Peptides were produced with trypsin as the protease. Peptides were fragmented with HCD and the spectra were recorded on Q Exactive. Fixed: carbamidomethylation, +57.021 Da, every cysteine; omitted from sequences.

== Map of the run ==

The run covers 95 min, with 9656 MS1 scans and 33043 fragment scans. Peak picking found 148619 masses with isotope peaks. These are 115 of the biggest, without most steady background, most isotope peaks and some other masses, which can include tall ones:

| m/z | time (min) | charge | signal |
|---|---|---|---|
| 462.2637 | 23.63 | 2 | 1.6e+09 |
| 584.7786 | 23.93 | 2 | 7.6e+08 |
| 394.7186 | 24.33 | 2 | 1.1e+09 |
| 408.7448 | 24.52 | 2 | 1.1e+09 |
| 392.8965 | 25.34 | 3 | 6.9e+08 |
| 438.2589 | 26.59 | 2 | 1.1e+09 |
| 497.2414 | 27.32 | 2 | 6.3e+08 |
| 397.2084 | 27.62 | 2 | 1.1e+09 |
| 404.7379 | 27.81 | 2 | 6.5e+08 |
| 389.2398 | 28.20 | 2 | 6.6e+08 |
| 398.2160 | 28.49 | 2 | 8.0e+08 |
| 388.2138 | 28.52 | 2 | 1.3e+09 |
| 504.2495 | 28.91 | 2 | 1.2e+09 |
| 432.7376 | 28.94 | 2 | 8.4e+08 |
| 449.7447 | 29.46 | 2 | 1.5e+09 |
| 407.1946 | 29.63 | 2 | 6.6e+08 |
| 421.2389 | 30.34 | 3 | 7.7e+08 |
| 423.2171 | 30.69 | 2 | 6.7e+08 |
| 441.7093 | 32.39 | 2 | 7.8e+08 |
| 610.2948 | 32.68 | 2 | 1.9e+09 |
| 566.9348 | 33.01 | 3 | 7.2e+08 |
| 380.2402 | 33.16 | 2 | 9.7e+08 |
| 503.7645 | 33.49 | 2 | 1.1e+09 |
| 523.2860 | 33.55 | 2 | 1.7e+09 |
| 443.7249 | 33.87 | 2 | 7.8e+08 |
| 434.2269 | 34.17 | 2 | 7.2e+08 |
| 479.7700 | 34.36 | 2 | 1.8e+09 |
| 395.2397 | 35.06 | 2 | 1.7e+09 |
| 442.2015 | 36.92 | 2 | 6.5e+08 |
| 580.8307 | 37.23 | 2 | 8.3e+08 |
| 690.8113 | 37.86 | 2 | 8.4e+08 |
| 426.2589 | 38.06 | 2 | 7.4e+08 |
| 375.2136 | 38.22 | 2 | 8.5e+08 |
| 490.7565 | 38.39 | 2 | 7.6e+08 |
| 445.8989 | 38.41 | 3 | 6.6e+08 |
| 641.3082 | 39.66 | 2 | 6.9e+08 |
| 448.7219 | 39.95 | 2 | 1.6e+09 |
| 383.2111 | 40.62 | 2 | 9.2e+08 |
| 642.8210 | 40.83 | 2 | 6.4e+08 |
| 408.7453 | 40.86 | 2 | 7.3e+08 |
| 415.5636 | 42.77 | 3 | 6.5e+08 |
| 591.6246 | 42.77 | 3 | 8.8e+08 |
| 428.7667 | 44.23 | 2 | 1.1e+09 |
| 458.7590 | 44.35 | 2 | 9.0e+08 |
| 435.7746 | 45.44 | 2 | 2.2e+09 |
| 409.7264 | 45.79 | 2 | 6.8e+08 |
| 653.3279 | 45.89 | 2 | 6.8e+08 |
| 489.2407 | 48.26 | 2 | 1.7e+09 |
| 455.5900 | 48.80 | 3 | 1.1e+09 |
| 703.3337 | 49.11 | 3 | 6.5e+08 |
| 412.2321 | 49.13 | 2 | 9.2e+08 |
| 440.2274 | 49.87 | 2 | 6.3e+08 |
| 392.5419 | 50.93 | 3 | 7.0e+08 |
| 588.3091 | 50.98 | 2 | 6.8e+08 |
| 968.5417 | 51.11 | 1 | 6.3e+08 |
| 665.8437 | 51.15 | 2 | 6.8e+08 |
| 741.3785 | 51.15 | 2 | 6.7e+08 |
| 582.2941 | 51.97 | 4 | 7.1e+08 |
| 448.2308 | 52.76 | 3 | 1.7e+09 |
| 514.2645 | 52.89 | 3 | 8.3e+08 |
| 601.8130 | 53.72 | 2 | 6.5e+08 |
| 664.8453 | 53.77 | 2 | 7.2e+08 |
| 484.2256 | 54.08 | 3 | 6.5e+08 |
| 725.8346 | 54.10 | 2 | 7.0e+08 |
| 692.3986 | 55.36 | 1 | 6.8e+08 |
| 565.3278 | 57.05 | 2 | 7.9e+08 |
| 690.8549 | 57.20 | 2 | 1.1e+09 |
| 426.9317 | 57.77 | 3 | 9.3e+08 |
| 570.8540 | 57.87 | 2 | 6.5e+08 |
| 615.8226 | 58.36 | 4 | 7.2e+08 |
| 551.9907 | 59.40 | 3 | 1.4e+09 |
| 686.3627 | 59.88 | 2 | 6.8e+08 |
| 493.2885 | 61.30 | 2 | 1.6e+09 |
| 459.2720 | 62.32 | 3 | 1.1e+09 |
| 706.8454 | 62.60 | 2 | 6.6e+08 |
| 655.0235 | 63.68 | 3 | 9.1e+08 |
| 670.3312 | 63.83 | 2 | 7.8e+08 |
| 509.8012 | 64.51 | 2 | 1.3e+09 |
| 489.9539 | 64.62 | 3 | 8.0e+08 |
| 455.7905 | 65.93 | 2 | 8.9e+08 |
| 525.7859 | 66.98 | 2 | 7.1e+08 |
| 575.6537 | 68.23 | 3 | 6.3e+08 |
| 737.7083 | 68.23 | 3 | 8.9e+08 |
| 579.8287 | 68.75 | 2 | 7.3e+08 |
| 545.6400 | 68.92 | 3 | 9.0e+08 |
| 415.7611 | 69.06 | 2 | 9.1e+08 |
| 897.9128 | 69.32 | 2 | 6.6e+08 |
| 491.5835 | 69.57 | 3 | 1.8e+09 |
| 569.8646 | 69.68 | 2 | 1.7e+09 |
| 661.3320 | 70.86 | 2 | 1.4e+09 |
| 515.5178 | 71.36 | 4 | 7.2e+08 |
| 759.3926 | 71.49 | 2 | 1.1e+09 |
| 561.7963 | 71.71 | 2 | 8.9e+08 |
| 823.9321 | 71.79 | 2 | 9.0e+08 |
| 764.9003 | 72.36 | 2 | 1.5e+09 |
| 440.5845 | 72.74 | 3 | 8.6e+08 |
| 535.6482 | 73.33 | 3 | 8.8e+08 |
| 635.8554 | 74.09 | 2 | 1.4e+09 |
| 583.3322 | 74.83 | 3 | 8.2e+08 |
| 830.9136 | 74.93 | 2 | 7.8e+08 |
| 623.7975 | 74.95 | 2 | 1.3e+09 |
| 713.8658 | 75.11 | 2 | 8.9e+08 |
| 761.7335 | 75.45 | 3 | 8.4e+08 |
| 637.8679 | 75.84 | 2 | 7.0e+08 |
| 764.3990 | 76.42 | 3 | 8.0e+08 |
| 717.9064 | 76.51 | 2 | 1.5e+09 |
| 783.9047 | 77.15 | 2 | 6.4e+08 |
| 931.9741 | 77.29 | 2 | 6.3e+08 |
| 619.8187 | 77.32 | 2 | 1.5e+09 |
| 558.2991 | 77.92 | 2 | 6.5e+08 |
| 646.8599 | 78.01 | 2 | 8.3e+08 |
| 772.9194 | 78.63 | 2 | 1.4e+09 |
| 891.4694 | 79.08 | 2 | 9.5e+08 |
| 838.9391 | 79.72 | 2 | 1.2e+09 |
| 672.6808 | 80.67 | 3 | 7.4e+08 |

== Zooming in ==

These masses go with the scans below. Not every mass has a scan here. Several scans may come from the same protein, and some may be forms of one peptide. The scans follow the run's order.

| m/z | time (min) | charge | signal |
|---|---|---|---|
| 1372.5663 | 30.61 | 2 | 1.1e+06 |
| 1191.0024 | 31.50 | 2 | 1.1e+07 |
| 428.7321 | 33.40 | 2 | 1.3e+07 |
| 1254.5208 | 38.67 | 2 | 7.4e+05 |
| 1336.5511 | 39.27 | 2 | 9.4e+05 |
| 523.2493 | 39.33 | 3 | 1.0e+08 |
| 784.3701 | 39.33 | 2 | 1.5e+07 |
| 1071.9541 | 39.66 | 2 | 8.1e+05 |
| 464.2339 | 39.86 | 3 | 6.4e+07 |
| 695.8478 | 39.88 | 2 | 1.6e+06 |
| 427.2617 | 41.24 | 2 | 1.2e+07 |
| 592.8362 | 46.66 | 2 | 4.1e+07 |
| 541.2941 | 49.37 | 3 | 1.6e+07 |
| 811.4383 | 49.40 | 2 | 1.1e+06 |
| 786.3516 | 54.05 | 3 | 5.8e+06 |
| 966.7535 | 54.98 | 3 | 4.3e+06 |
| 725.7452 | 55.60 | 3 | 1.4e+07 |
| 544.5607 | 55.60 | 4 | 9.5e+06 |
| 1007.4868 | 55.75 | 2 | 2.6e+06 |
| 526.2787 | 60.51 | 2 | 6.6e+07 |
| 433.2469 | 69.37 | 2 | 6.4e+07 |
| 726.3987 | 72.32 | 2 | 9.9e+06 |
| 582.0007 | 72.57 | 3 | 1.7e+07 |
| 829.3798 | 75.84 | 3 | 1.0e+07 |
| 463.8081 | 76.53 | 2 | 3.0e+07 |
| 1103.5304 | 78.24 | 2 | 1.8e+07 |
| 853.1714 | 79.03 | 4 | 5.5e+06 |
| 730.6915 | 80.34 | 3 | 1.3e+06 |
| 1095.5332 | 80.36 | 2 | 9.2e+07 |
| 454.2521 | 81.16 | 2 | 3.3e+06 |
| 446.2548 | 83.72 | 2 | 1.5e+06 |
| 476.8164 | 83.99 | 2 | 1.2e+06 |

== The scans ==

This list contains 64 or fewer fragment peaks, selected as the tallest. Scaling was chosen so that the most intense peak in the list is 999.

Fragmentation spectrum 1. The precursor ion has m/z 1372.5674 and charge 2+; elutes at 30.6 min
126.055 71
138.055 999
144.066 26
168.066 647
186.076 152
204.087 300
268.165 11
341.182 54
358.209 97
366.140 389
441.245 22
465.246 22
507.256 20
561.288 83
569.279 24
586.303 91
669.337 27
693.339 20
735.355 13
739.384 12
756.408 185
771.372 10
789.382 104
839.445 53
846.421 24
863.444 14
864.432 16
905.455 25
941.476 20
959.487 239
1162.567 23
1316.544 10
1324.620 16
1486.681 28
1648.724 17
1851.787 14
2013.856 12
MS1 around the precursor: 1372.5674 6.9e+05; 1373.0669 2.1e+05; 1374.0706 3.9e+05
Call: GIPMPN[Glycan:HexNAc5Hex6]K
Match confidence: strong, 90%
Fragment ions: 138.055 = HexNAc fragment oxonium | 144.066 = HexNAc fragment oxonium | 168.066 = HexNAc-2H2O oxonium | 186.076 = HexNAc-H2O oxonium | 204.087 = HexNAc oxonium | 268.165 = b3 | 341.182 = y3-NH3 | 358.209 = y3 | 366.140 = HexHexNAc oxonium | 569.279 = y5-NH3 | 586.303 = y5 | 756.408 = Y0 | 959.487 = Y1 | 1162.567 = Y2 | 1324.620 = Y3 | 1486.681 = Y4 | 1648.724 = Y5

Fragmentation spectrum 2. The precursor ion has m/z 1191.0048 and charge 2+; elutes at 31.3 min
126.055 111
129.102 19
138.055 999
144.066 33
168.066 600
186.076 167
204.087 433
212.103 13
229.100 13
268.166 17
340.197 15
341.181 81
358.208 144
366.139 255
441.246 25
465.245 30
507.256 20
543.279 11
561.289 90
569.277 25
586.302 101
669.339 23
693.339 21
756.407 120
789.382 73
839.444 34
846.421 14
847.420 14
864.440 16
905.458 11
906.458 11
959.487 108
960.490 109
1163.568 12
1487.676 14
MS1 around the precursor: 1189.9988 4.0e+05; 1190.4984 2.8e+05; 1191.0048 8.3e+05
Call: GIPMPN[Glycan:HexNAc4Hex5]K picked at isotope +2
Match confidence: strong, 90%
Fragment ions: 129.102 = y1-H2O | 138.055 = HexNAc fragment oxonium | 144.066 = HexNAc fragment oxonium | 168.066 = HexNAc-2H2O oxonium | 186.076 = HexNAc-H2O oxonium | 204.087 = HexNAc oxonium | 212.103 = PN internal | 229.100 = PM internal | 268.166 = b3 | 340.197 = y3-H2O | 341.181 = y3-NH3 | 358.208 = y3 | 366.139 = HexHexNAc oxonium | 569.277 = y5-NH3 | 586.302 = y5 | 756.407 = Y0 | 959.487 = Y1 | 960.490 = Y1 isotope

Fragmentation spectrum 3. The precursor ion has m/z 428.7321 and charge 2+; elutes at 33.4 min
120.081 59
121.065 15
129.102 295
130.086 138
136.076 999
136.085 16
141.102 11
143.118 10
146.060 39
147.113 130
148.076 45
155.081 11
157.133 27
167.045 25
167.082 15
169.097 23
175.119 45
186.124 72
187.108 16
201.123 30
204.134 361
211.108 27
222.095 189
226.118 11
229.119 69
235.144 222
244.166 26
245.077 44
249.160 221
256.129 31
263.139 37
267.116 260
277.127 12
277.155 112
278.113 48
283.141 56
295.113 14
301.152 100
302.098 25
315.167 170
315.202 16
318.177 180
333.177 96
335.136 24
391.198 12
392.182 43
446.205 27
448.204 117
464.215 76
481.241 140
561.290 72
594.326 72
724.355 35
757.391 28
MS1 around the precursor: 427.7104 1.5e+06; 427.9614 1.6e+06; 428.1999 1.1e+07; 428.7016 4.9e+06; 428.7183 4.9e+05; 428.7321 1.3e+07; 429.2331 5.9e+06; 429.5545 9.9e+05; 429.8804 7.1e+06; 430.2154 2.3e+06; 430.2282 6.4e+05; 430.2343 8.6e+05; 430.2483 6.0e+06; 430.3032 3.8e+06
Call: VYIYNGK
Match confidence: very strong, 99%
Fragment ions: 129.102 = y1-H2O | 130.086 = y1-NH3 | 136.076 = immonium Y | 147.113 = y1 | 186.124 = y2-H2O | 187.108 = y2-NH3 | 204.134 = y2 | 235.144 = a2 | 249.160 = YI-CO internal | 263.139 = b2 | 277.155 = YI internal | 278.113 = YN internal | 301.152 = y3-NH3 | 318.177 = y3 | 335.136 = YNG internal | 391.198 = IYN internal | 464.215 = y4-NH3 | 481.241 = y4 | 594.326 = y5 | 757.391 = y6

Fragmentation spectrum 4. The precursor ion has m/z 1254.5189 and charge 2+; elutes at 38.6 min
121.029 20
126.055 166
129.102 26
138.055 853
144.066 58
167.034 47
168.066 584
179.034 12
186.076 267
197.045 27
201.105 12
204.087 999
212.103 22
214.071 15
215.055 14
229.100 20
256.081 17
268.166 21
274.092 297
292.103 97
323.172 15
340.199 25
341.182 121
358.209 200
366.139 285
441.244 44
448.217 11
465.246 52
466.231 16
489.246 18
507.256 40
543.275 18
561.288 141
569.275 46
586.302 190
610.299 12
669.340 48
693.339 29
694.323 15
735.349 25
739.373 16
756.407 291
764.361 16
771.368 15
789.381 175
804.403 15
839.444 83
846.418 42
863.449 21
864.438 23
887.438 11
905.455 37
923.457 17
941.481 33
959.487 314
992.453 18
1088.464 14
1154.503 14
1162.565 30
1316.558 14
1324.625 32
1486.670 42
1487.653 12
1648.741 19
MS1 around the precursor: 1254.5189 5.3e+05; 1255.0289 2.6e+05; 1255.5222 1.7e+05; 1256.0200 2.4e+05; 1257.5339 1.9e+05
Call: GIPMPN[Glycan:HexNAc4Hex4NeuAc1]K
Match confidence: strong, 90%
Fragment ions: 129.102 = y1-H2O | 138.055 = HexNAc fragment oxonium | 144.066 = HexNAc fragment oxonium | 168.066 = HexNAc-2H2O oxonium | 186.076 = HexNAc-H2O oxonium | 201.105 = PM-CO internal | 204.087 = HexNAc oxonium | 212.103 = PN internal | 229.100 = PM internal | 268.166 = b3 | 274.092 = NeuAc-H2O oxonium | 292.103 = NeuAc oxonium | 340.199 = y3-H2O | 341.182 = y3-NH3 | 358.209 = y3 | 366.139 = HexHexNAc oxonium | 489.246 = y4 | 569.275 = y5-NH3 | 586.302 = y5 | 610.299 = b6 | 756.407 = Y0 | 959.487 = Y1 | 1162.565 = Y2 | 1324.625 = Y3 | 1486.670 = Y4

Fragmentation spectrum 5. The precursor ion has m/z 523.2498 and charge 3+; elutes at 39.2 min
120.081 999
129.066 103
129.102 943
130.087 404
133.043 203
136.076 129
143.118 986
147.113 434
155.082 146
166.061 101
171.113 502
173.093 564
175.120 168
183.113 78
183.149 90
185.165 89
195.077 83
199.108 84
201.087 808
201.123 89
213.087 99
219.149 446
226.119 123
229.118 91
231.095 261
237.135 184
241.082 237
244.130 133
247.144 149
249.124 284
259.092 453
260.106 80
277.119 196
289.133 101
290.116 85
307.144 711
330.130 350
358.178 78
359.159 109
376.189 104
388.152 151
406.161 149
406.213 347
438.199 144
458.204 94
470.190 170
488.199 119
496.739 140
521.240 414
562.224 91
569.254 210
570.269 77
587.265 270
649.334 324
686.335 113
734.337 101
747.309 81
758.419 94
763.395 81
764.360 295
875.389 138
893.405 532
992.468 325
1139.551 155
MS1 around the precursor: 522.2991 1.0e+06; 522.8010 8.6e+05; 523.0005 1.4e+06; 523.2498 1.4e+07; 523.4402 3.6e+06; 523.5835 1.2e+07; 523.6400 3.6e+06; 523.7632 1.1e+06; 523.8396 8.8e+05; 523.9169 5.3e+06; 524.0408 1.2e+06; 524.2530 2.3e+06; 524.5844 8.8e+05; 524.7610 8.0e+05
Call: VAEEFVEDKDVCK
Match confidence: very strong, 99%
Fragment ions: 120.081 = immonium F | 129.102 = y1-H2O | 130.087 = y1-NH3 | 133.043 = immonium C(cam) | 143.118 = a2 | 147.113 = y1 | 171.113 = b2 | 173.093 = AE-CO internal | 201.087 = AE internal | 201.123 = VE-CO internal | 219.149 = FV-CO internal | 229.118 = VE internal | 241.082 = EE-H2O internal | 244.130 = DK internal | 247.144 = FV internal | 249.124 = EF-CO internal | 259.092 = EE internal | 260.106 = VC internal | 277.119 = EF internal | 289.133 = y2-H2O | 290.116 = y2-NH3 | 307.144 = y2 | 330.130 = AEE internal | 358.178 = EFV-H2O internal | 359.159 = DKD internal | 376.189 = EFV internal | 388.152 = EEF-H2O internal | 406.161 = EEF internal | 406.213 = y3 | 438.199 = y7-H2O++ | 488.199 = EDKD internal | 496.739 = y8++ | 521.240 = y4 | 570.269 = y9++ | 649.334 = y5 | 764.360 = y6 | 875.389 = y7-H2O | 893.405 = y7 | 992.468 = y8 | 1139.551 = y9

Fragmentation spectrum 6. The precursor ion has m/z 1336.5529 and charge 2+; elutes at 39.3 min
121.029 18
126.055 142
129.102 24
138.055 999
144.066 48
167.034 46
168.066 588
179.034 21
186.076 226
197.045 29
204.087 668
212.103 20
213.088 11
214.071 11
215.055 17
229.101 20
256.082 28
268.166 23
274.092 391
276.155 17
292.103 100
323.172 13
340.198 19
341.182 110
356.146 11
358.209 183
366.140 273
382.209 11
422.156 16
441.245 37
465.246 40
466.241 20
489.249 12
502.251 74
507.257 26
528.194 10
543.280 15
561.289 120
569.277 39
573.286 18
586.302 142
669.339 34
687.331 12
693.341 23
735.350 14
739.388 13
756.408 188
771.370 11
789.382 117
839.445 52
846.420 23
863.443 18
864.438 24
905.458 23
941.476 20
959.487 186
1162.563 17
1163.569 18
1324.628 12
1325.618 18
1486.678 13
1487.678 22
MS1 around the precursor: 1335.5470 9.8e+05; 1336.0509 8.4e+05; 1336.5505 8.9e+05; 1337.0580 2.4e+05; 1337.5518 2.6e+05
Call: GIPMPN[Glycan:HexNAc4Hex5NeuAc1]K picked at isotope +2
Match confidence: strong, 90%
Fragment ions: 129.102 = y1-H2O | 138.055 = HexNAc fragment oxonium | 144.066 = HexNAc fragment oxonium | 168.066 = HexNAc-2H2O oxonium | 186.076 = HexNAc-H2O oxonium | 204.087 = HexNAc oxonium | 212.103 = PN internal | 229.101 = PM internal | 268.166 = b3 | 274.092 = NeuAc-H2O oxonium | 292.103 = NeuAc oxonium | 340.198 = y3-H2O | 341.182 = y3-NH3 | 358.209 = y3 | 366.140 = HexHexNAc oxonium | 489.249 = y4 | 528.194 = Hex2HexNAc oxonium | 569.277 = y5-NH3 | 586.302 = y5 | 756.408 = Y0 | 959.487 = Y1 | 1162.563 = Y2 | 1163.569 = Y2 isotope | 1324.628 = Y3 | 1486.678 = Y4 | 1487.678 = Y4 isotope

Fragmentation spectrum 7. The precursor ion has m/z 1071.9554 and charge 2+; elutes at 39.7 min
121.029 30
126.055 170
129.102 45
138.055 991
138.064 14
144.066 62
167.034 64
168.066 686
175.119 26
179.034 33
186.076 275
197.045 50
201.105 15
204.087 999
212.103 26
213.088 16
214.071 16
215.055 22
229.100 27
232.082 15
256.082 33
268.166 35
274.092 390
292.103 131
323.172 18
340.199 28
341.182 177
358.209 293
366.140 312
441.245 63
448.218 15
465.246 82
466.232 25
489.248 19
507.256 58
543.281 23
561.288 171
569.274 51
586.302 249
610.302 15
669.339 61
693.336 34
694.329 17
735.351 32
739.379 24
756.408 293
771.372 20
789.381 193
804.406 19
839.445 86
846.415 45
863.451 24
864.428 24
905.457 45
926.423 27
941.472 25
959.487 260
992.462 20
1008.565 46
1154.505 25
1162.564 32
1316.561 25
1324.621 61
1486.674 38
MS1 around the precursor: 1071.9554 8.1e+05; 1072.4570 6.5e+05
Call: GIPMPN[Glycan:HexNAc3Hex3NeuAc1]K
Match confidence: strong, 90%
Fragment ions: 129.102 = y1-H2O | 138.055 = HexNAc fragment oxonium | 144.066 = HexNAc fragment oxonium | 168.066 = HexNAc-2H2O oxonium | 186.076 = HexNAc-H2O oxonium | 201.105 = PM-CO internal | 204.087 = HexNAc oxonium | 212.103 = PN internal | 229.100 = PM internal | 268.166 = b3 | 274.092 = NeuAc-H2O oxonium | 292.103 = NeuAc oxonium | 340.199 = y3-H2O | 341.182 = y3-NH3 | 358.209 = y3 | 366.140 = HexHexNAc oxonium | 489.248 = y4 | 569.274 = y5-NH3 | 586.302 = y5 | 610.302 = b6 | 756.408 = Y0 | 959.487 = Y1 | 1162.564 = Y2 | 1324.621 = Y3 | 1486.674 = Y4

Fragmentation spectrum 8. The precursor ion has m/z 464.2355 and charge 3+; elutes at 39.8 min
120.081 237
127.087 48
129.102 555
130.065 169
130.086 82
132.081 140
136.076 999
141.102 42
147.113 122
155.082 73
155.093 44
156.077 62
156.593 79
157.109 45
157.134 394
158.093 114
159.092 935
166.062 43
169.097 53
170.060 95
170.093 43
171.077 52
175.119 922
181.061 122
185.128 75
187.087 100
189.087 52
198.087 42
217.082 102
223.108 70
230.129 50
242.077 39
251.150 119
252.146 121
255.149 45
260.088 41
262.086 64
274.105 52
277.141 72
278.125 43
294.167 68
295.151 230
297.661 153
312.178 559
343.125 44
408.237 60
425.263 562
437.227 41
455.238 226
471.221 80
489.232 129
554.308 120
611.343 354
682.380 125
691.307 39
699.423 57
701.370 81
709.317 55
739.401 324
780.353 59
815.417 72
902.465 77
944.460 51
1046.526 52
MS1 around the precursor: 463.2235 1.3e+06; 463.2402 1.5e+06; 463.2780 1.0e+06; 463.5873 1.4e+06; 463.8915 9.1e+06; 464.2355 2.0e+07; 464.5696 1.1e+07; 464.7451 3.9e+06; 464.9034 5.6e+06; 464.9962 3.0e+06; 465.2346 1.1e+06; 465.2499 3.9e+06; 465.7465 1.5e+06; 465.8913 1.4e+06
Call: KTDGSYGAWLHR
Match confidence: very strong, 99%
Fragment ions: 136.076 = immonium Y | 156.593 = y2++ | 157.109 = y1-H2O | 158.093 = y1-NH3 | 159.092 = immonium W | 175.119 = y1 | 189.087 = TD-CO internal | 217.082 = TD internal | 242.077 = DGS-H2O internal | 251.150 = LH internal | 260.088 = DGS internal | 274.105 = TDG internal | 294.167 = y2-H2O | 295.151 = y2-NH3 | 297.661 = y4-NH3++ | 312.178 = y2 | 408.237 = y3-NH3 | 425.263 = y3 | 437.227 = WLH internal | 471.221 = b5-H2O | 489.232 = b5 | 611.343 = y4 | 682.380 = y5 | 691.307 = b7-H2O | 709.317 = b7 | 739.401 = y6 | 780.353 = b8 | 902.465 = y7 | 1046.526 = y9

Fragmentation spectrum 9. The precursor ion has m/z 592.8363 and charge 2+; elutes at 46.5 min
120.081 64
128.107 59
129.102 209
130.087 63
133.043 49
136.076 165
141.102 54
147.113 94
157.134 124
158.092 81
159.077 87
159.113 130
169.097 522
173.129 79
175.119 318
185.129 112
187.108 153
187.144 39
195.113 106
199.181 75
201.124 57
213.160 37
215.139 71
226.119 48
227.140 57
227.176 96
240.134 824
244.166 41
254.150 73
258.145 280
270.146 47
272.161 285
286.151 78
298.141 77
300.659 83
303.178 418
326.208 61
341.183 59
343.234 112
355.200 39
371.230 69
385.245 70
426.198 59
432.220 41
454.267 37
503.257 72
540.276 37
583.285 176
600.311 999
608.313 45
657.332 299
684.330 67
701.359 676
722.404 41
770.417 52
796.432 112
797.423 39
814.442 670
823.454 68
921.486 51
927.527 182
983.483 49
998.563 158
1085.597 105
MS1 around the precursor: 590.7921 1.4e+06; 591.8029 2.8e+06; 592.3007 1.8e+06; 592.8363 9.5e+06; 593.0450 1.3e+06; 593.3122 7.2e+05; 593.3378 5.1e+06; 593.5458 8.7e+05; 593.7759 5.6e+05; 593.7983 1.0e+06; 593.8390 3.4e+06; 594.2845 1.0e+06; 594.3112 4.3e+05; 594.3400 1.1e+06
Call: VSALLTPAEQR
Match confidence: very strong, 99%
Fragment ions: 157.134 = AL-CO internal | 158.092 = y1-NH3 | 159.077 = SA internal | 159.113 = a2 | 169.097 = b2-H2O | 175.119 = y1 | 185.129 = AL internal | 187.108 = b2 | 187.144 = LT-CO internal | 199.181 = LL-CO internal | 215.139 = LT internal | 227.176 = LL internal | 240.134 = b3-H2O | 254.150 = SAL-H2O internal | 258.145 = b3 | 270.146 = TPA internal | 272.161 = SAL internal | 286.151 = y2-NH3 | 298.141 = PAE internal | 300.659 = y5++ | 303.178 = y2 | 343.234 = a4 | 371.230 = b4 | 385.245 = SALL internal | 426.198 = PAEQ internal | 432.220 = y3 | 503.257 = y4 | 583.285 = y5-NH3 | 600.311 = y5 | 684.330 = y6-NH3 | 701.359 = y6 | 796.432 = y7-H2O | 797.423 = y7-NH3 | 814.442 = y7 | 927.527 = y8 | 998.563 = y9 | 1085.597 = y10

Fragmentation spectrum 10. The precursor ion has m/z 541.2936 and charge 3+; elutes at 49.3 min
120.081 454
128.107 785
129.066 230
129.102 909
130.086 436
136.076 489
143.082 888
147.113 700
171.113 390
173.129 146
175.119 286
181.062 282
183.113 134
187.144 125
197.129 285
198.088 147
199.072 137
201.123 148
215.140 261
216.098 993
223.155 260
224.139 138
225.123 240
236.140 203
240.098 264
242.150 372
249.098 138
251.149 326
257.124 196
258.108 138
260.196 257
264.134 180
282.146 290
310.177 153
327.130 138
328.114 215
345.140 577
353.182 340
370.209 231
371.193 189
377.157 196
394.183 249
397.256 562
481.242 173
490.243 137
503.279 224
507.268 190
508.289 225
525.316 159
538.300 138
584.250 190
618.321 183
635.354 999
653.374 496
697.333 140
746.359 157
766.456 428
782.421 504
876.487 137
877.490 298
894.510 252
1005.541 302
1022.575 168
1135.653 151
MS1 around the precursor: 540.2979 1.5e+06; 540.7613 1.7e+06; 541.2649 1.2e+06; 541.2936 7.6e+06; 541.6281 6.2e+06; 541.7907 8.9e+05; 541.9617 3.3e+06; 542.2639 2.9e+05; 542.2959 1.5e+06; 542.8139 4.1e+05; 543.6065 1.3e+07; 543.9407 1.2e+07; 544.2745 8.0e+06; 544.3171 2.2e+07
Call: AASQELQQIQQHIK
Match confidence: very strong, 99%
Fragment ions: 129.102 = y1-H2O | 130.086 = y1-NH3 | 143.082 = b2 | 147.113 = y1 | 260.196 = y2 | 327.130 = SQE-H2O internal | 345.140 = SQE internal | 353.182 = QEL-H2O internal | 370.209 = LQQ internal | 371.193 = QEL internal | 394.183 = QQH internal | 397.256 = y3 | 503.279 = y8-NH3++ | 507.268 = IQQH internal | 508.289 = y4-NH3 | 525.316 = y4 | 653.374 = y5 | 766.456 = y6 | 877.490 = y7-NH3 | 894.510 = y7 | 1005.541 = y8-NH3 | 1022.575 = y8 | 1135.653 = y9

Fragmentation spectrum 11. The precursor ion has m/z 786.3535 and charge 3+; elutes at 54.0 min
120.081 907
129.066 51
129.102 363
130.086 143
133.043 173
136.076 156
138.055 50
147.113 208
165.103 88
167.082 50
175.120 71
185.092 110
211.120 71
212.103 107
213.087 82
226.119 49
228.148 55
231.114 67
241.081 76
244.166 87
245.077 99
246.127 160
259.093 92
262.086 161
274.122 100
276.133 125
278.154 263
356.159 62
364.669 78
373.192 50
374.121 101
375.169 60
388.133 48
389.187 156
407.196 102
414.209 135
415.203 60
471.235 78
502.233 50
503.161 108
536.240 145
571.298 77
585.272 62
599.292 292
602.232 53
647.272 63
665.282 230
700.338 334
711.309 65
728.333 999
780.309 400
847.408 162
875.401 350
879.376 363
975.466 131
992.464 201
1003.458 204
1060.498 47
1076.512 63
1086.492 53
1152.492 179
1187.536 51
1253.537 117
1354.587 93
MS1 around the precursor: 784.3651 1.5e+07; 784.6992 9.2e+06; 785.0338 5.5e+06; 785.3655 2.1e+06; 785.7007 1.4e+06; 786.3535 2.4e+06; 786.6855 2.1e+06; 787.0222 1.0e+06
Call: ARGEGQEFQTTCLVDEEEMK
Match confidence: very strong, 99%
Fragment ions: 120.081 = immonium F | 129.102 = y1-H2O | 130.086 = y1-NH3 | 133.043 = immonium C(cam) | 147.113 = y1 | 211.120 = b2-NH3 | 228.148 = b2 | 241.081 = EE-H2O internal | 245.077 = DE internal | 246.127 = CL-CO internal | 259.093 = EE internal | 262.086 = TC internal | 274.122 = CL internal | 276.133 = FQ internal | 278.154 = y2 | 356.159 = b7-NH3++ | 364.669 = b7++ | 373.192 = CLV internal | 374.121 = DEE internal | 375.169 = TCL internal | 388.133 = EEE internal | 389.187 = y3-H2O | 407.196 = y3 | 414.209 = b4 | 471.235 = b5 | 502.233 = b9++ | 503.161 = DEEE internal | 536.240 = y4 | 571.298 = a6 | 599.292 = b6 | 647.272 = y5-H2O | 665.282 = y5 | 700.338 = a7 | 711.309 = b7-NH3 | 728.333 = b7 | 780.309 = y6 | 847.408 = a8 | 875.401 = b8 | 879.376 = y7 | 975.466 = a9 | 992.464 = y8 | 1003.458 = b9 | 1086.492 = b10-H2O | 1152.492 = y9 | 1187.536 = b11-H2O | 1253.537 = y10 | 1354.587 = y11

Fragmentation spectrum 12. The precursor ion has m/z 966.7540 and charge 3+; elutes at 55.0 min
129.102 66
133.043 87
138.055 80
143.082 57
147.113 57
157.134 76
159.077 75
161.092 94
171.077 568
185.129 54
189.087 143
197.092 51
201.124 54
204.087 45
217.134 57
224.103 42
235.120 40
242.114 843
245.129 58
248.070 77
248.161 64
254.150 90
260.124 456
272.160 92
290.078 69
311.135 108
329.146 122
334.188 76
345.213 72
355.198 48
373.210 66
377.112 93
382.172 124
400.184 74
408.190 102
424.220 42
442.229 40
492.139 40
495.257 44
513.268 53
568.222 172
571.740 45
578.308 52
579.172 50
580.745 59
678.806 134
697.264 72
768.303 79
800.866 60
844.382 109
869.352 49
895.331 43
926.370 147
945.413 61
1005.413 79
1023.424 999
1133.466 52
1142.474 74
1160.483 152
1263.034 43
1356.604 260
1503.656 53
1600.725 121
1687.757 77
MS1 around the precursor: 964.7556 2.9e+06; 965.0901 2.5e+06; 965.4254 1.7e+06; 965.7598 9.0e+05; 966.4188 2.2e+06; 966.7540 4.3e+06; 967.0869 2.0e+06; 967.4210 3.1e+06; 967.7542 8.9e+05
Call: TSALSATSCESDSPFPVHPGTAECCTK picked at isotope +1
Match confidence: very strong, 99%
Fragment ions: 129.102 = y1-H2O | 133.043 = immonium C(cam) | 147.113 = y1 | 157.134 = AL-CO internal | 159.077 = SA internal | 161.092 = a2 | 171.077 = b2-H2O | 185.129 = AL internal | 189.087 = b2 | 201.124 = LS internal | 217.134 = PF-CO internal | 235.120 = HP internal | 242.114 = b3-H2O | 245.129 = PF internal | 248.070 = SC internal | 248.161 = y2 | 254.150 = SAL-H2O internal | 260.124 = b3 | 272.160 = SAL internal | 290.078 = CE internal | 334.188 = PVH internal | 345.213 = a4 | 355.198 = b4-H2O | 373.210 = b4 | 377.112 = SCE internal | 408.190 = y3 | 442.229 = b5-H2O | 492.139 = CESD internal | 513.268 = b6-H2O | 568.222 = y4 | 571.740 = y10-H2O++ | 578.308 = PFPVH internal | 580.745 = y10++ | 678.806 = y12++ | 697.264 = y5 | 768.303 = y6 | 800.866 = y14++ | 844.382 = y15++ | 869.352 = y7 | 926.370 = y8 | 945.413 = y17++ | 1005.413 = y9-H2O | 1023.424 = y9 | 1133.466 = y20++ | 1142.474 = y10-H2O | 1160.483 = y10 | 1263.034 = y23++ | 1356.604 = y12 | 1600.725 = y14 | 1687.757 = y15

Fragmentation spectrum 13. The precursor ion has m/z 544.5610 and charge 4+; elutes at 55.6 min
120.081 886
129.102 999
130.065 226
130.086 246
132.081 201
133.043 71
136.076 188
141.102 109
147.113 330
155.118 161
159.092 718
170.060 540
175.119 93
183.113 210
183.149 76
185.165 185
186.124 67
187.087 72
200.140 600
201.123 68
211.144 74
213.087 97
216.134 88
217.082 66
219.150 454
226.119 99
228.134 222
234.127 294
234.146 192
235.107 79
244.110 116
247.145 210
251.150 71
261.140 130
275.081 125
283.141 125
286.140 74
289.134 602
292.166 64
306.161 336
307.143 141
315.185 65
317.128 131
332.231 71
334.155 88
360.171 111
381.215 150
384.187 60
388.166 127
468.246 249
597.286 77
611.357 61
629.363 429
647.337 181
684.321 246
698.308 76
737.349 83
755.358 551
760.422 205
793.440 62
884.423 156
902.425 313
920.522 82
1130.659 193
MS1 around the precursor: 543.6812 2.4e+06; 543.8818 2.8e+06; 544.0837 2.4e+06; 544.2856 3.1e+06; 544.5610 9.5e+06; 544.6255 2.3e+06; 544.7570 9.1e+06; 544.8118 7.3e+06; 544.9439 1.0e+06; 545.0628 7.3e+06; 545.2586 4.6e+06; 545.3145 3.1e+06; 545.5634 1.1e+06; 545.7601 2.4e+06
Call: NLVFVQTDKPIYKPGQTVK
Match confidence: strong, 90%
Fragment ions: 120.081 = immonium F | 129.102 = y1-H2O | 130.086 = y1-NH3 | 136.076 = immonium Y | 147.113 = y1 | 200.140 = a2 | 228.134 = b2 | 283.141 = PGQ internal | 315.185 = y6++ | 384.187 = PGQT internal | 611.357 = y6-H2O | 629.363 = y6 | 793.440 = y14-NH3++ | 920.522 = y8 | 1130.659 = y10

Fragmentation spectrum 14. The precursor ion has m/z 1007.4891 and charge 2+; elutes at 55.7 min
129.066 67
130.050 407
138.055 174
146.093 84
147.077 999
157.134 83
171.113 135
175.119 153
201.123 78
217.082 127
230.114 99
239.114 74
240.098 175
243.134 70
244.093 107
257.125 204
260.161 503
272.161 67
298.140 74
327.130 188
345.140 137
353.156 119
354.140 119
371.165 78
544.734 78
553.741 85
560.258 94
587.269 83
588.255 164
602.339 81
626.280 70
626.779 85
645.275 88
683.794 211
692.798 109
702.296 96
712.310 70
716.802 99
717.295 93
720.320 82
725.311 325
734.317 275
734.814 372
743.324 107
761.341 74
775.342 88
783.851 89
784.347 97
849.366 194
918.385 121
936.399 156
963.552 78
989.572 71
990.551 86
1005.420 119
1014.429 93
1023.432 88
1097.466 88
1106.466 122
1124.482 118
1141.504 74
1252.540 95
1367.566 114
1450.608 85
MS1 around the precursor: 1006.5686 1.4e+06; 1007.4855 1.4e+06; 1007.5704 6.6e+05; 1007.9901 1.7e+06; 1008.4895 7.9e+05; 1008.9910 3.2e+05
Call: QQNPHGGFSSTQDTVVALQ
Match confidence: strong, 90%
Fragment ions: 129.066 = y1-H2O | 130.050 = y1-NH3 | 147.077 = y1 | 171.113 = VA internal | 201.123 = TV internal | 217.082 = DT internal | 230.114 = TQ internal | 239.114 = b2-H2O | 240.098 = b2-NH3 | 243.134 = y2-NH3 | 244.093 = QD internal | 257.125 = b2 | 260.161 = y2 | 327.130 = TQD-H2O internal | 345.140 = TQD internal | 353.156 = b3-H2O | 354.140 = b3-NH3 | 371.165 = b3 | 587.269 = b5-H2O | 588.255 = b5-NH3 | 626.280 = b12-H2O++ | 626.779 = b12-H2O++ isotope | 645.275 = b6-NH3 | 683.794 = b13-H2O++ | 692.798 = b13++ | 702.296 = b7-NH3 | 734.317 = b14-H2O++ | 734.814 = b14-NH3++ | 743.324 = b14++ | 783.851 = b15-H2O++ | 784.347 = b15-NH3++ | 849.366 = b8-NH3 | 936.399 = b9-NH3 | 1023.432 = b10-NH3 | 1124.482 = b11-NH3 | 1141.504 = b11 | 1252.540 = b12-NH3 | 1367.566 = b13-NH3

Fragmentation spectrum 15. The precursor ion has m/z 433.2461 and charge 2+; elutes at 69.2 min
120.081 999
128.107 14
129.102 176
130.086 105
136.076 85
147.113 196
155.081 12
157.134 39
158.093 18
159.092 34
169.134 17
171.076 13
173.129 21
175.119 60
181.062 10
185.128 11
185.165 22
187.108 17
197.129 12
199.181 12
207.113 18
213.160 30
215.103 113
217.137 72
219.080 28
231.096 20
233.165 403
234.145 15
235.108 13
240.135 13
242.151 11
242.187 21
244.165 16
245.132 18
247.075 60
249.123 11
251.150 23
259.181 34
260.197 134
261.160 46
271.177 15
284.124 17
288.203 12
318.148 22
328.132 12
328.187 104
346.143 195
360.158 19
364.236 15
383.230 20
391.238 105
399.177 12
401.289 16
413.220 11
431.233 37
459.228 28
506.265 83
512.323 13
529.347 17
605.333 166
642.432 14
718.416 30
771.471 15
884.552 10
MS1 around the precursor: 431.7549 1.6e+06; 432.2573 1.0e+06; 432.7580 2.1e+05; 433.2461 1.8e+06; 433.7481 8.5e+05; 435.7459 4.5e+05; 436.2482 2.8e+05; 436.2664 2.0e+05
Call: FIVDMIK
Match confidence: very strong, 99%
Fragment ions: 120.081 = immonium F | 129.102 = y1-H2O | 130.086 = y1-NH3 | 147.113 = y1 | 185.165 = IV-CO internal | 187.108 = VD-CO internal | 213.160 = IV internal | 215.103 = VD internal | 217.137 = MI-CO internal | 219.080 = DM-CO internal | 233.165 = a2 | 242.187 = y2-H2O | 245.132 = MI internal | 247.075 = DM internal | 260.197 = y2 | 261.160 = b2 | 328.187 = IVD internal | 346.143 = VDM internal | 360.158 = DMI internal | 391.238 = y3 | 459.228 = IVDM internal | 506.265 = y4 | 605.333 = y5 | 718.416 = y6

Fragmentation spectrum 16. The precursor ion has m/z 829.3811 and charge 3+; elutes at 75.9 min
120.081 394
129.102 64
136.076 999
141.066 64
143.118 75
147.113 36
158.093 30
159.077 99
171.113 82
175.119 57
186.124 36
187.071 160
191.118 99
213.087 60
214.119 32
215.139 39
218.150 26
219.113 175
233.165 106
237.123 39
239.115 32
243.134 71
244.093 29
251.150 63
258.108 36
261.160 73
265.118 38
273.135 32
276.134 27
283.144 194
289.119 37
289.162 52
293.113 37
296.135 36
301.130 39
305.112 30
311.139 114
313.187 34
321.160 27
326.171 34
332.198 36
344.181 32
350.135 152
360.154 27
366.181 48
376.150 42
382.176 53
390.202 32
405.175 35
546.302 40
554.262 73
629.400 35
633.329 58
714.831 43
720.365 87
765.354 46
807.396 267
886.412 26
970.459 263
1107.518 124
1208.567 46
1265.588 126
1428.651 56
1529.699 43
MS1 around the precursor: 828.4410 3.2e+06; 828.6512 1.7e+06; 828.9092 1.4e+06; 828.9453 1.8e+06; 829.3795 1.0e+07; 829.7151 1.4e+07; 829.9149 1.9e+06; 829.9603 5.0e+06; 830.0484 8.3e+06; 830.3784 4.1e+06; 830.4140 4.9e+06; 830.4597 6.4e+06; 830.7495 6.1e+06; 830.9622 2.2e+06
Call: GEYFAFLETYGTHYSSSGSLGGR
Match confidence: very strong, 99%
Fragment ions: 120.081 = immonium F | 136.076 = immonium Y | 143.118 = LG-CO internal | 158.093 = y1-NH3 | 159.077 = a2 | 171.113 = LG internal | 175.119 = y1 | 187.071 = b2 | 191.118 = FA-CO internal | 215.139 = LE-CO internal | 219.113 = FA internal | 233.165 = FL-CO internal | 237.123 = TY-CO internal | 239.115 = TH internal | 243.134 = LE internal | 261.160 = FL internal | 265.118 = TY internal | 273.135 = HY-CO internal | 283.144 = YF-CO internal | 289.162 = y3 | 293.113 = EY internal | 296.135 = GTH internal | 301.130 = HY internal | 311.139 = YF internal | 326.171 = LET-H2O internal | 332.198 = AFL internal | 344.181 = LET internal | 350.135 = b3 | 366.181 = FAF internal | 382.176 = YFA internal | 390.202 = FLE internal | 546.302 = y6 | 554.262 = y11++ | 633.329 = y7 | 714.831 = y14++ | 720.365 = y8 | 765.354 = y15++ | 807.396 = y9 | 886.412 = y17++ | 970.459 = y10 | 1107.518 = y11 | 1208.567 = y12 | 1265.588 = y13 | 1428.651 = y14 | 1529.699 = y15

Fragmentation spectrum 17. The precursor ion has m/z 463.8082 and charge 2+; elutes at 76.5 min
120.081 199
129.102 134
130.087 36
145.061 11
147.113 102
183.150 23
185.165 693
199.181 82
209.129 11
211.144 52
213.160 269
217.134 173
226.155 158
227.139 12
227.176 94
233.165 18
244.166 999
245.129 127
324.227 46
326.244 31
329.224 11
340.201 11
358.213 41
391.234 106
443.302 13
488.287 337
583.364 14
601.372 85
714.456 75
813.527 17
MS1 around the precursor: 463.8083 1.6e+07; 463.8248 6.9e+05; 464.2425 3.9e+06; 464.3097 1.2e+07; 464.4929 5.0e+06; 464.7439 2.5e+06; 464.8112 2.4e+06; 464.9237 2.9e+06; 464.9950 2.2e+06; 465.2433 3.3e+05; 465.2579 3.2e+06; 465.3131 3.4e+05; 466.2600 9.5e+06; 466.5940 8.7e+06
Call: LVILPFPK
Match confidence: very strong, 99%
Fragment ions: 120.081 = immonium F | 129.102 = y1-H2O | 130.087 = y1-NH3 | 147.113 = y1 | 183.150 = LP-CO internal | 185.165 = a2 | 199.181 = IL-CO internal | 211.144 = LP internal | 213.160 = b2 | 217.134 = PF-CO internal | 226.155 = y2-H2O | 227.139 = y2-NH3 | 227.176 = IL internal | 244.166 = y2 | 245.129 = PF internal | 324.227 = ILP internal | 326.244 = b3 | 358.213 = LPF internal | 391.234 = y3 | 488.287 = y4 | 601.372 = y5 | 714.456 = y6 | 813.527 = y7

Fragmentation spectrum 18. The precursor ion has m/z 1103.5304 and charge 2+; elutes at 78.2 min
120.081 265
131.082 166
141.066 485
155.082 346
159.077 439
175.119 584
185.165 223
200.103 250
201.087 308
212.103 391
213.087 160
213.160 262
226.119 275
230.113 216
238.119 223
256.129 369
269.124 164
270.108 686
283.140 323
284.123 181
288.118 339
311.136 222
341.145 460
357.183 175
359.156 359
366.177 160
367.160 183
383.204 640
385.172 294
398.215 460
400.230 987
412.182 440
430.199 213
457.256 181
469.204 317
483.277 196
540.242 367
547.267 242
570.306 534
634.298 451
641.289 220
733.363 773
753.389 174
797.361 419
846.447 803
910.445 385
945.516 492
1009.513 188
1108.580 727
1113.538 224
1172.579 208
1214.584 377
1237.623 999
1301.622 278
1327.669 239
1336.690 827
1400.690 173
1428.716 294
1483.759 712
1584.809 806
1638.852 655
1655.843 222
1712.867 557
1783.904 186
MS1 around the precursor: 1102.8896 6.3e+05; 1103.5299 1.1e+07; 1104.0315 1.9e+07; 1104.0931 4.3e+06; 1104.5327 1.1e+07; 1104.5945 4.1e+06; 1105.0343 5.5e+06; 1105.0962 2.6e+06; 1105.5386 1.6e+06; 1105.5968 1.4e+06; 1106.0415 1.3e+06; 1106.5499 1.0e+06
Call: GTEAAGATFVEYVLYSM[Oxidation]PQR
Match confidence: very strong, 99%
Fragment ions: 120.081 = immonium F | 131.082 = a2 | 141.066 = b2-H2O | 159.077 = b2 | 175.119 = y1 | 200.103 = AAG internal | 212.103 = GAT-H2O internal | 230.113 = GAT internal | 270.108 = b3-H2O | 288.118 = b3 | 341.145 = b4-H2O | 359.156 = b4 | 383.204 = y3-NH3 | 400.230 = y3 | 412.182 = b5-H2O | 469.204 = b6-H2O | 540.242 = b7-H2O | 547.267 = y4 | 634.298 = y5 | 641.289 = b8-H2O | 733.363 = y6-CH4SO | 797.361 = y6 | 846.447 = y7-CH4SO | 910.445 = y7 | 945.516 = y8-CH4SO | 1009.513 = y8 | 1108.580 = y9-CH4SO | 1172.579 = y9 | 1237.623 = y10-CH4SO | 1301.622 = y10 | 1336.690 = y11-CH4SO | 1400.690 = y11 | 1483.759 = y12-CH4SO | 1584.809 = y13-CH4SO | 1655.843 = y14-CH4SO | 1712.867 = y15-CH4SO | 1783.904 = y16-CH4SO

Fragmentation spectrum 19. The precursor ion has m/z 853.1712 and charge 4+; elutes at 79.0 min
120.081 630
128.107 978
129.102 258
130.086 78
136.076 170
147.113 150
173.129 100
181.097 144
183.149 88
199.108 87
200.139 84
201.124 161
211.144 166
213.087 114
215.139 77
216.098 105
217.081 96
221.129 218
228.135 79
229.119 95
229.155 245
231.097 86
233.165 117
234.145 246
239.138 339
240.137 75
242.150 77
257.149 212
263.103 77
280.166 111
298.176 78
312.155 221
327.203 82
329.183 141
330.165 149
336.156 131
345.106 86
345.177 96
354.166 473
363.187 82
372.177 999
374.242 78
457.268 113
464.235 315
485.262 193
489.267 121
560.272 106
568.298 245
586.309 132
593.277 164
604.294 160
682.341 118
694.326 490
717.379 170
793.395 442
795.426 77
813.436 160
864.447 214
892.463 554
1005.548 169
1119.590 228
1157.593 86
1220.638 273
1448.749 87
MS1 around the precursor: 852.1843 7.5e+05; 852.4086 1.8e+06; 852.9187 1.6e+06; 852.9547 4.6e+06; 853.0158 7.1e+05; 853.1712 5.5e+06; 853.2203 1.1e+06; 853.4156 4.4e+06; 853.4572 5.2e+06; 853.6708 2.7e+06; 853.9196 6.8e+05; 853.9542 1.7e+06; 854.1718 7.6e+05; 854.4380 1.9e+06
Call: QKDVDKEFYLFPTVFDENESLFLDDNIK picked at isotope +1
Match confidence: weak, 60%
Fragment ions: 120.081 = b2-H2O++ | 129.102 = y1-H2O | 130.086 = y1-NH3 | 136.076 = immonium Y | 147.113 = y1 | 240.137 = b2-NH3 | 374.242 = y3 | 489.267 = y4 | 604.294 = y5 | 717.379 = y6 | 864.447 = y7

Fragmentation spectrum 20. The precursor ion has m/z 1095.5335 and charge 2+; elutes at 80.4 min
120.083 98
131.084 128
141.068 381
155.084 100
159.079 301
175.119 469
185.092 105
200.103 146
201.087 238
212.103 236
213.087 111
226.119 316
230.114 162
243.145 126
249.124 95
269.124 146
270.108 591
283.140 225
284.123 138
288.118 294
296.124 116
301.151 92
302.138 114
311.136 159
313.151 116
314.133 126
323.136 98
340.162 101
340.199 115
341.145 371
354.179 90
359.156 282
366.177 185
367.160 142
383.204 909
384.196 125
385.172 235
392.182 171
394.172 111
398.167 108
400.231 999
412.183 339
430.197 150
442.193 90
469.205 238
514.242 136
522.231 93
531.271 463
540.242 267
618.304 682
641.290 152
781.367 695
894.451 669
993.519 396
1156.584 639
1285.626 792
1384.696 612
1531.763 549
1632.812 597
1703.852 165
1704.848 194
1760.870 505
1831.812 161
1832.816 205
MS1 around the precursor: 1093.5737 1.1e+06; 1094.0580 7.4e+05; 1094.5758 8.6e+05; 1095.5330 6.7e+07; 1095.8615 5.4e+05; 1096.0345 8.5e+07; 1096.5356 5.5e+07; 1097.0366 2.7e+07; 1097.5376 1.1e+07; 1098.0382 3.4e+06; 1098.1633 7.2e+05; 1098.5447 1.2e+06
Relative to scan 18, the neutral mass is about 15.99 Da lighter. The peaks in common include scan 18's b2, b3, b4, y1 and y3. Moved by the same mass: that scan's y4 to 531.271, y5 to 618.304, y6 to 781.367, y7 to 894.451, y8 to 993.519.
Call: GTEAAGATFVEYVLYSMPQR
Match confidence: very strong, 99%
Fragment ions: 120.083 = immonium F | 131.084 = a2 | 141.068 = b2-H2O | 159.079 = b2 | 175.119 = y1 | 200.103 = AAG internal | 201.087 = EA internal | 212.103 = GAT-H2O internal | 226.119 = PQ internal | 230.114 = GAT internal | 249.124 = TF internal | 270.108 = b3-H2O | 288.118 = b3 | 301.151 = AGAT internal | 341.145 = b4-H2O | 359.156 = b4 | 383.204 = y3-NH3 | 392.182 = VEY internal | 400.231 = y3 | 412.183 = b5-H2O | 430.197 = b5 | 469.205 = b6-H2O | 514.242 = y4-NH3 | 531.271 = y4 | 540.242 = b7-H2O | 618.304 = y5 | 641.290 = b8-H2O | 781.367 = y6 | 894.451 = y7 | 993.519 = y8 | 1156.584 = y9 | 1285.626 = y10 | 1384.696 = y11 | 1531.763 = y12 | 1632.812 = y13 | 1703.852 = y14 | 1704.848 = y14 isotope | 1760.870 = y15

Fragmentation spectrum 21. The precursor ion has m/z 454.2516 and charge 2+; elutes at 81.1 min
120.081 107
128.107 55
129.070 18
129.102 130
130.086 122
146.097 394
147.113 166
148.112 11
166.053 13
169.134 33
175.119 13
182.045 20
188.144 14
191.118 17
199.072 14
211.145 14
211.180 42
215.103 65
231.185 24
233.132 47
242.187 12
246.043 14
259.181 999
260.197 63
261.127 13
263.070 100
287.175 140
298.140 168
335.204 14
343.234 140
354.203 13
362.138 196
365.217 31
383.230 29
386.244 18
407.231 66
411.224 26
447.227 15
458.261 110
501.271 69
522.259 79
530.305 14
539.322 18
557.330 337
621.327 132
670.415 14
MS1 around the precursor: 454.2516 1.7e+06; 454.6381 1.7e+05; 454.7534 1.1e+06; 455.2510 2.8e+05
Call: [Delta:H(2)C(2)]-FIVDM[Oxidation]IK
Match confidence: strong, 85%
Fragment ions: 120.081 = immonium F | 129.102 = y1-H2O | 130.086 = y1-NH3 | 146.097 = a1 | 147.113 = y1 | 215.103 = VD internal | 233.132 = M[Oxidation]I-CO internal | 242.187 = y2-H2O | 259.181 = a2 | 260.197 = y2 | 261.127 = M[Oxidation]I internal | 263.070 = DM[Oxidation] internal | 287.175 = b2 | 343.234 = y3-CH4SO | 362.138 = VDM[Oxidation] internal | 386.244 = b3 | 407.231 = y3 | 458.261 = y4-CH4SO | 501.271 = b4 | 522.259 = y4 | 557.330 = y5-CH4SO | 621.327 = y5 | 670.415 = y6-CH4SO

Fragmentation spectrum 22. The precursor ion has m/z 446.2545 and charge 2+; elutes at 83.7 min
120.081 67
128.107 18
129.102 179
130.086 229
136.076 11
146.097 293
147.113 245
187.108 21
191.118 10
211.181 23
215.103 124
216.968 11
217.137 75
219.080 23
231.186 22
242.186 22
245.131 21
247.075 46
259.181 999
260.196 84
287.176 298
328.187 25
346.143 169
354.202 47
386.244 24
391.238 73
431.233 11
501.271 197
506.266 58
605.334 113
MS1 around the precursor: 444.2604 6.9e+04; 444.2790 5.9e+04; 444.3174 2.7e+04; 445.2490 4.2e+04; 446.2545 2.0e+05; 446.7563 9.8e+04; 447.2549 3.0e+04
Against scan 21, the neutral mass is about 15.99 Da lighter. Shared peaks include scan 21's b2, b3, b4, y1 and y2. Shifted by that mass: scan 21's y3 to 391.238, y4 to 506.266, y5 to 605.334.
Call: [Delta:H(2)C(2)]-FIVDMIK
Match confidence: strong, 85%
Fragment ions: 120.081 = immonium F | 129.102 = y1-H2O | 130.086 = y1-NH3 | 146.097 = a1 | 147.113 = y1 | 187.108 = VD-CO internal | 215.103 = VD internal | 217.137 = MI-CO internal | 219.080 = DM-CO internal | 242.186 = y2-H2O | 245.131 = MI internal | 247.075 = DM internal | 259.181 = a2 | 260.196 = y2 | 287.176 = b2 | 328.187 = IVD internal | 346.143 = VDM internal | 386.244 = b3 | 391.238 = y3 | 501.271 = b4 | 506.266 = y4 | 605.334 = y5

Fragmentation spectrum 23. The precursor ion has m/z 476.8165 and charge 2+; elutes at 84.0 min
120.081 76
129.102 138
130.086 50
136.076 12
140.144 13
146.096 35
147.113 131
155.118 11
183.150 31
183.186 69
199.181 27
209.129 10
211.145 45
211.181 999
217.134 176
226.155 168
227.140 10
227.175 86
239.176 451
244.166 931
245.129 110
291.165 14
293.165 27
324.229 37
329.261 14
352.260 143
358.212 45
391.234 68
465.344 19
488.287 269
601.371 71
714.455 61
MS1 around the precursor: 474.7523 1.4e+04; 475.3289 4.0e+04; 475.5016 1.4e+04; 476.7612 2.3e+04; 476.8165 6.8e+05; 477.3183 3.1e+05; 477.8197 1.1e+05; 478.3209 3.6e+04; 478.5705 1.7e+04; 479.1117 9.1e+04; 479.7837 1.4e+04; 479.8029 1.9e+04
Relative to scan 17, this peptide measures about 26.02 Da heavier. Recurring here: scan 17's y1, y2, y3, y4, y5 and y6. Shifted by that mass: scan 17's b2 to 239.176, b3 to 352.260.
Call: [Delta:H(2)C(2)]-LVILPFPK
Match confidence: strong, 90%
Fragment ions: 120.081 = immonium F | 129.102 = y1-H2O | 130.086 = y1-NH3 | 147.113 = y1 | 183.150 = LP-CO internal | 199.181 = IL-CO internal | 211.145 = LP internal | 211.181 = a2 | 217.134 = PF-CO internal | 226.155 = y2-H2O | 227.140 = y2-NH3 | 227.175 = IL internal | 239.176 = b2 | 244.166 = y2 | 245.129 = PF internal | 324.229 = ILP internal | 352.260 = b3 | 358.212 = LPF internal | 391.234 = y3 | 465.344 = b4 | 488.287 = y4 | 601.371 = y5 | 714.455 = y6

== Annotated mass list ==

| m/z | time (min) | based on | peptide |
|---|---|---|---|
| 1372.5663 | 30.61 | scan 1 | GIPMPN[Glycan:HexNAc5Hex6]K |
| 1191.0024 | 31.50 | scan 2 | GIPMPN[Glycan:HexNAc4Hex5]K picked at isotope +2 |
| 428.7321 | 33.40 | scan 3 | VYIYNGK |
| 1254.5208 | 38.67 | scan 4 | GIPMPN[Glycan:HexNAc4Hex4NeuAc1]K |
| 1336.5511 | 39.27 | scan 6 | GIPMPN[Glycan:HexNAc4Hex5NeuAc1]K picked at isotope +2 |
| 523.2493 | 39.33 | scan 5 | VAEEFVEDKDVCK |
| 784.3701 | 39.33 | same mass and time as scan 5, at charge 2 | VAEEFVEDKDVCK |
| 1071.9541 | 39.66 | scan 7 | GIPMPN[Glycan:HexNAc3Hex3NeuAc1]K |
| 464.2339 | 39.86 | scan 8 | KTDGSYGAWLHR |
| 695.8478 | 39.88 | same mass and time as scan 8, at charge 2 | KTDGSYGAWLHR |
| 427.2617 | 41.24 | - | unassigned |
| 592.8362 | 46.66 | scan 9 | VSALLTPAEQR |
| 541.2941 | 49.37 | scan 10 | AASQELQQIQQHIK |
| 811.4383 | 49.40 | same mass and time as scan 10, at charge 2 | AASQELQQIQQHIK |
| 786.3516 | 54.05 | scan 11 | ARGEGQEFQTTCLVDEEEMK |
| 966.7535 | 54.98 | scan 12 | TSALSATSCESDSPFPVHPGTAECCTK picked at isotope +1 |
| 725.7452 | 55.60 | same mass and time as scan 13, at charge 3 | NLVFVQTDKPIYKPGQTVK |
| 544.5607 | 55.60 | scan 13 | NLVFVQTDKPIYKPGQTVK |
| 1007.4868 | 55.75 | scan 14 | QQNPHGGFSSTQDTVVALQ |
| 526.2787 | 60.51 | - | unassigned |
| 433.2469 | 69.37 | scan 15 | FIVDMIK |
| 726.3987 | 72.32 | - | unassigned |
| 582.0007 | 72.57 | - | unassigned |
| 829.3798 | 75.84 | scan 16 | GEYFAFLETYGTHYSSSGSLGGR |
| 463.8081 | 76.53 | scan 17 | LVILPFPK |
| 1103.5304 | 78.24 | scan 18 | GTEAAGATFVEYVLYSM[Oxidation]PQR |
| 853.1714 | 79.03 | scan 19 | QKDVDKEFYLFPTVFDENESLFLDDNIK picked at isotope +1 (uncertain) |
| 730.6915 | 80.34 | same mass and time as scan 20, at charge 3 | GTEAAGATFVEYVLYSMPQR |
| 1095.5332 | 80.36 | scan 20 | GTEAAGATFVEYVLYSMPQR |
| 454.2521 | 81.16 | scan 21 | [Delta:H(2)C(2)]-FIVDM[Oxidation]IK |
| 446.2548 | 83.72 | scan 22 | [Delta:H(2)C(2)]-FIVDMIK |
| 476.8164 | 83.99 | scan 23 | [Delta:H(2)C(2)]-LVILPFPK |